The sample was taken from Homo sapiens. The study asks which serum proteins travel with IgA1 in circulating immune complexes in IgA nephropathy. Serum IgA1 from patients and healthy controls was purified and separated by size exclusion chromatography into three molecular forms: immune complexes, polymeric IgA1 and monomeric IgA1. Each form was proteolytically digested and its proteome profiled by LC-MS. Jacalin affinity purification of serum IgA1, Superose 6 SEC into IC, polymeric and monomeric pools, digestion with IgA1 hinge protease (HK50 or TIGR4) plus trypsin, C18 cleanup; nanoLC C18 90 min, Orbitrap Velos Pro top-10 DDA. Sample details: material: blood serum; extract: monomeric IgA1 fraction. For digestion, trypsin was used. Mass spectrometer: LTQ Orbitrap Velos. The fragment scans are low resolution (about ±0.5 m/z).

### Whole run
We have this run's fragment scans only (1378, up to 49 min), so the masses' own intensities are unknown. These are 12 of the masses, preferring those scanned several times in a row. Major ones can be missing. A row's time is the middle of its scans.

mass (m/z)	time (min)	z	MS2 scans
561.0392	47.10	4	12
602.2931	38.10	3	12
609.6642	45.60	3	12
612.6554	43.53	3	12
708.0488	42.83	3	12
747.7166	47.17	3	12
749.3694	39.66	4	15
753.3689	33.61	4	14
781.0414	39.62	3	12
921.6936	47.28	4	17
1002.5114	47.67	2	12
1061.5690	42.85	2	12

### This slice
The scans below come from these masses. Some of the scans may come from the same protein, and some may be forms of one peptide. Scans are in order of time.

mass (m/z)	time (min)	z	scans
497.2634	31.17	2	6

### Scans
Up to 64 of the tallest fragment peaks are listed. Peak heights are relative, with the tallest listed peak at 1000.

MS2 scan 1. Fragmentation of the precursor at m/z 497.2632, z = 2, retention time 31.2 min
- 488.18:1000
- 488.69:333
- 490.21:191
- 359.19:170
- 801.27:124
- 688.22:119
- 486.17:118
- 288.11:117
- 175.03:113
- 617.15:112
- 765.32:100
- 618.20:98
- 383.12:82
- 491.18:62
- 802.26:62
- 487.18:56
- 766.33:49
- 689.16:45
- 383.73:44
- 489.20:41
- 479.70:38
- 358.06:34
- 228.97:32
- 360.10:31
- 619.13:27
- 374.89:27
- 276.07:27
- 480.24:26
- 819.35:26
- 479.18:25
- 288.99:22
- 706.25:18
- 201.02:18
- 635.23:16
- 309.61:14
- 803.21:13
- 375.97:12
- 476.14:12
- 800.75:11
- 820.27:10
Interpretation: YPNLM[Oxidation]ALR (favoured, 65%) / YP[Oxidation]NLMALR (outside chance, 30%)
Localization is not certain.
Marked peaks, assuming the first:
- 488.18:1000 = ?
- 488.69:333 = ?
- 490.21:191 = ?
- 359.19:170 = y3
- 801.27:124 = b7-18
- 688.22:119 = b6-18
- 486.17:118 = ?
- 288.11:117 = y2
- 175.03:113 = y1
- 617.15:112 = b5-18
- 765.32:100 = ?
- 618.20:98 = ?
- 383.12:82 = ?
- 491.18:62 = ?
- 802.26:62 = ?
- 487.18:56 = ?
- 766.33:49 = ?
- 689.16:45 = ?
- 383.73:44 = ?
- 489.20:41 = ?
- 479.70:38 = ?
- 358.06:34 = b3-17
- 228.97:32 = ?
- 360.10:31 = y3 M+1
- 619.13:27 = ?
- 374.89:27 = ?
- 276.07:27 = ?
- 480.24:26 = ?
- 819.35:26 = b7
- 479.18:25 = ?
- 288.99:22 = ?
- 706.25:18 = b6
- 201.02:18 = ?
- 635.23:16 = b5
- 309.61:14 = ?
- 803.21:13 = ?
- 375.97:12 = ?
- 476.14:12 = ?
- 800.75:11 = ?
- 820.27:10 = b7 M+1

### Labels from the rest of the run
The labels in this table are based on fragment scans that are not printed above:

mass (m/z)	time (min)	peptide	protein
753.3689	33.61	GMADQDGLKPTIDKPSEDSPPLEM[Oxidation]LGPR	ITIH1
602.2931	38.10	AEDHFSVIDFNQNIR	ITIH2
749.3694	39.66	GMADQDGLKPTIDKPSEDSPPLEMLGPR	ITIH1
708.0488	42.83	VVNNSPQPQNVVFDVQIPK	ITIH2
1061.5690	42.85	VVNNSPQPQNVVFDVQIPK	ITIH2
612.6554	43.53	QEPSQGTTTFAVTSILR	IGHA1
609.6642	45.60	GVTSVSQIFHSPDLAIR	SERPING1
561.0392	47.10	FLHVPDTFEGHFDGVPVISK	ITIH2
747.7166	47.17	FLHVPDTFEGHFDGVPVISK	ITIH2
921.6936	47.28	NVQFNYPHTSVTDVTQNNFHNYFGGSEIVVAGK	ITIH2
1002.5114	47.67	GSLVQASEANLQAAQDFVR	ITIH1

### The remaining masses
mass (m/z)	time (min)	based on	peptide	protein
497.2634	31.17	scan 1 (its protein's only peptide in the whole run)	YPNLM[Oxidation]ALR (site uncertain)	ZNF646 (rests on one peptide)
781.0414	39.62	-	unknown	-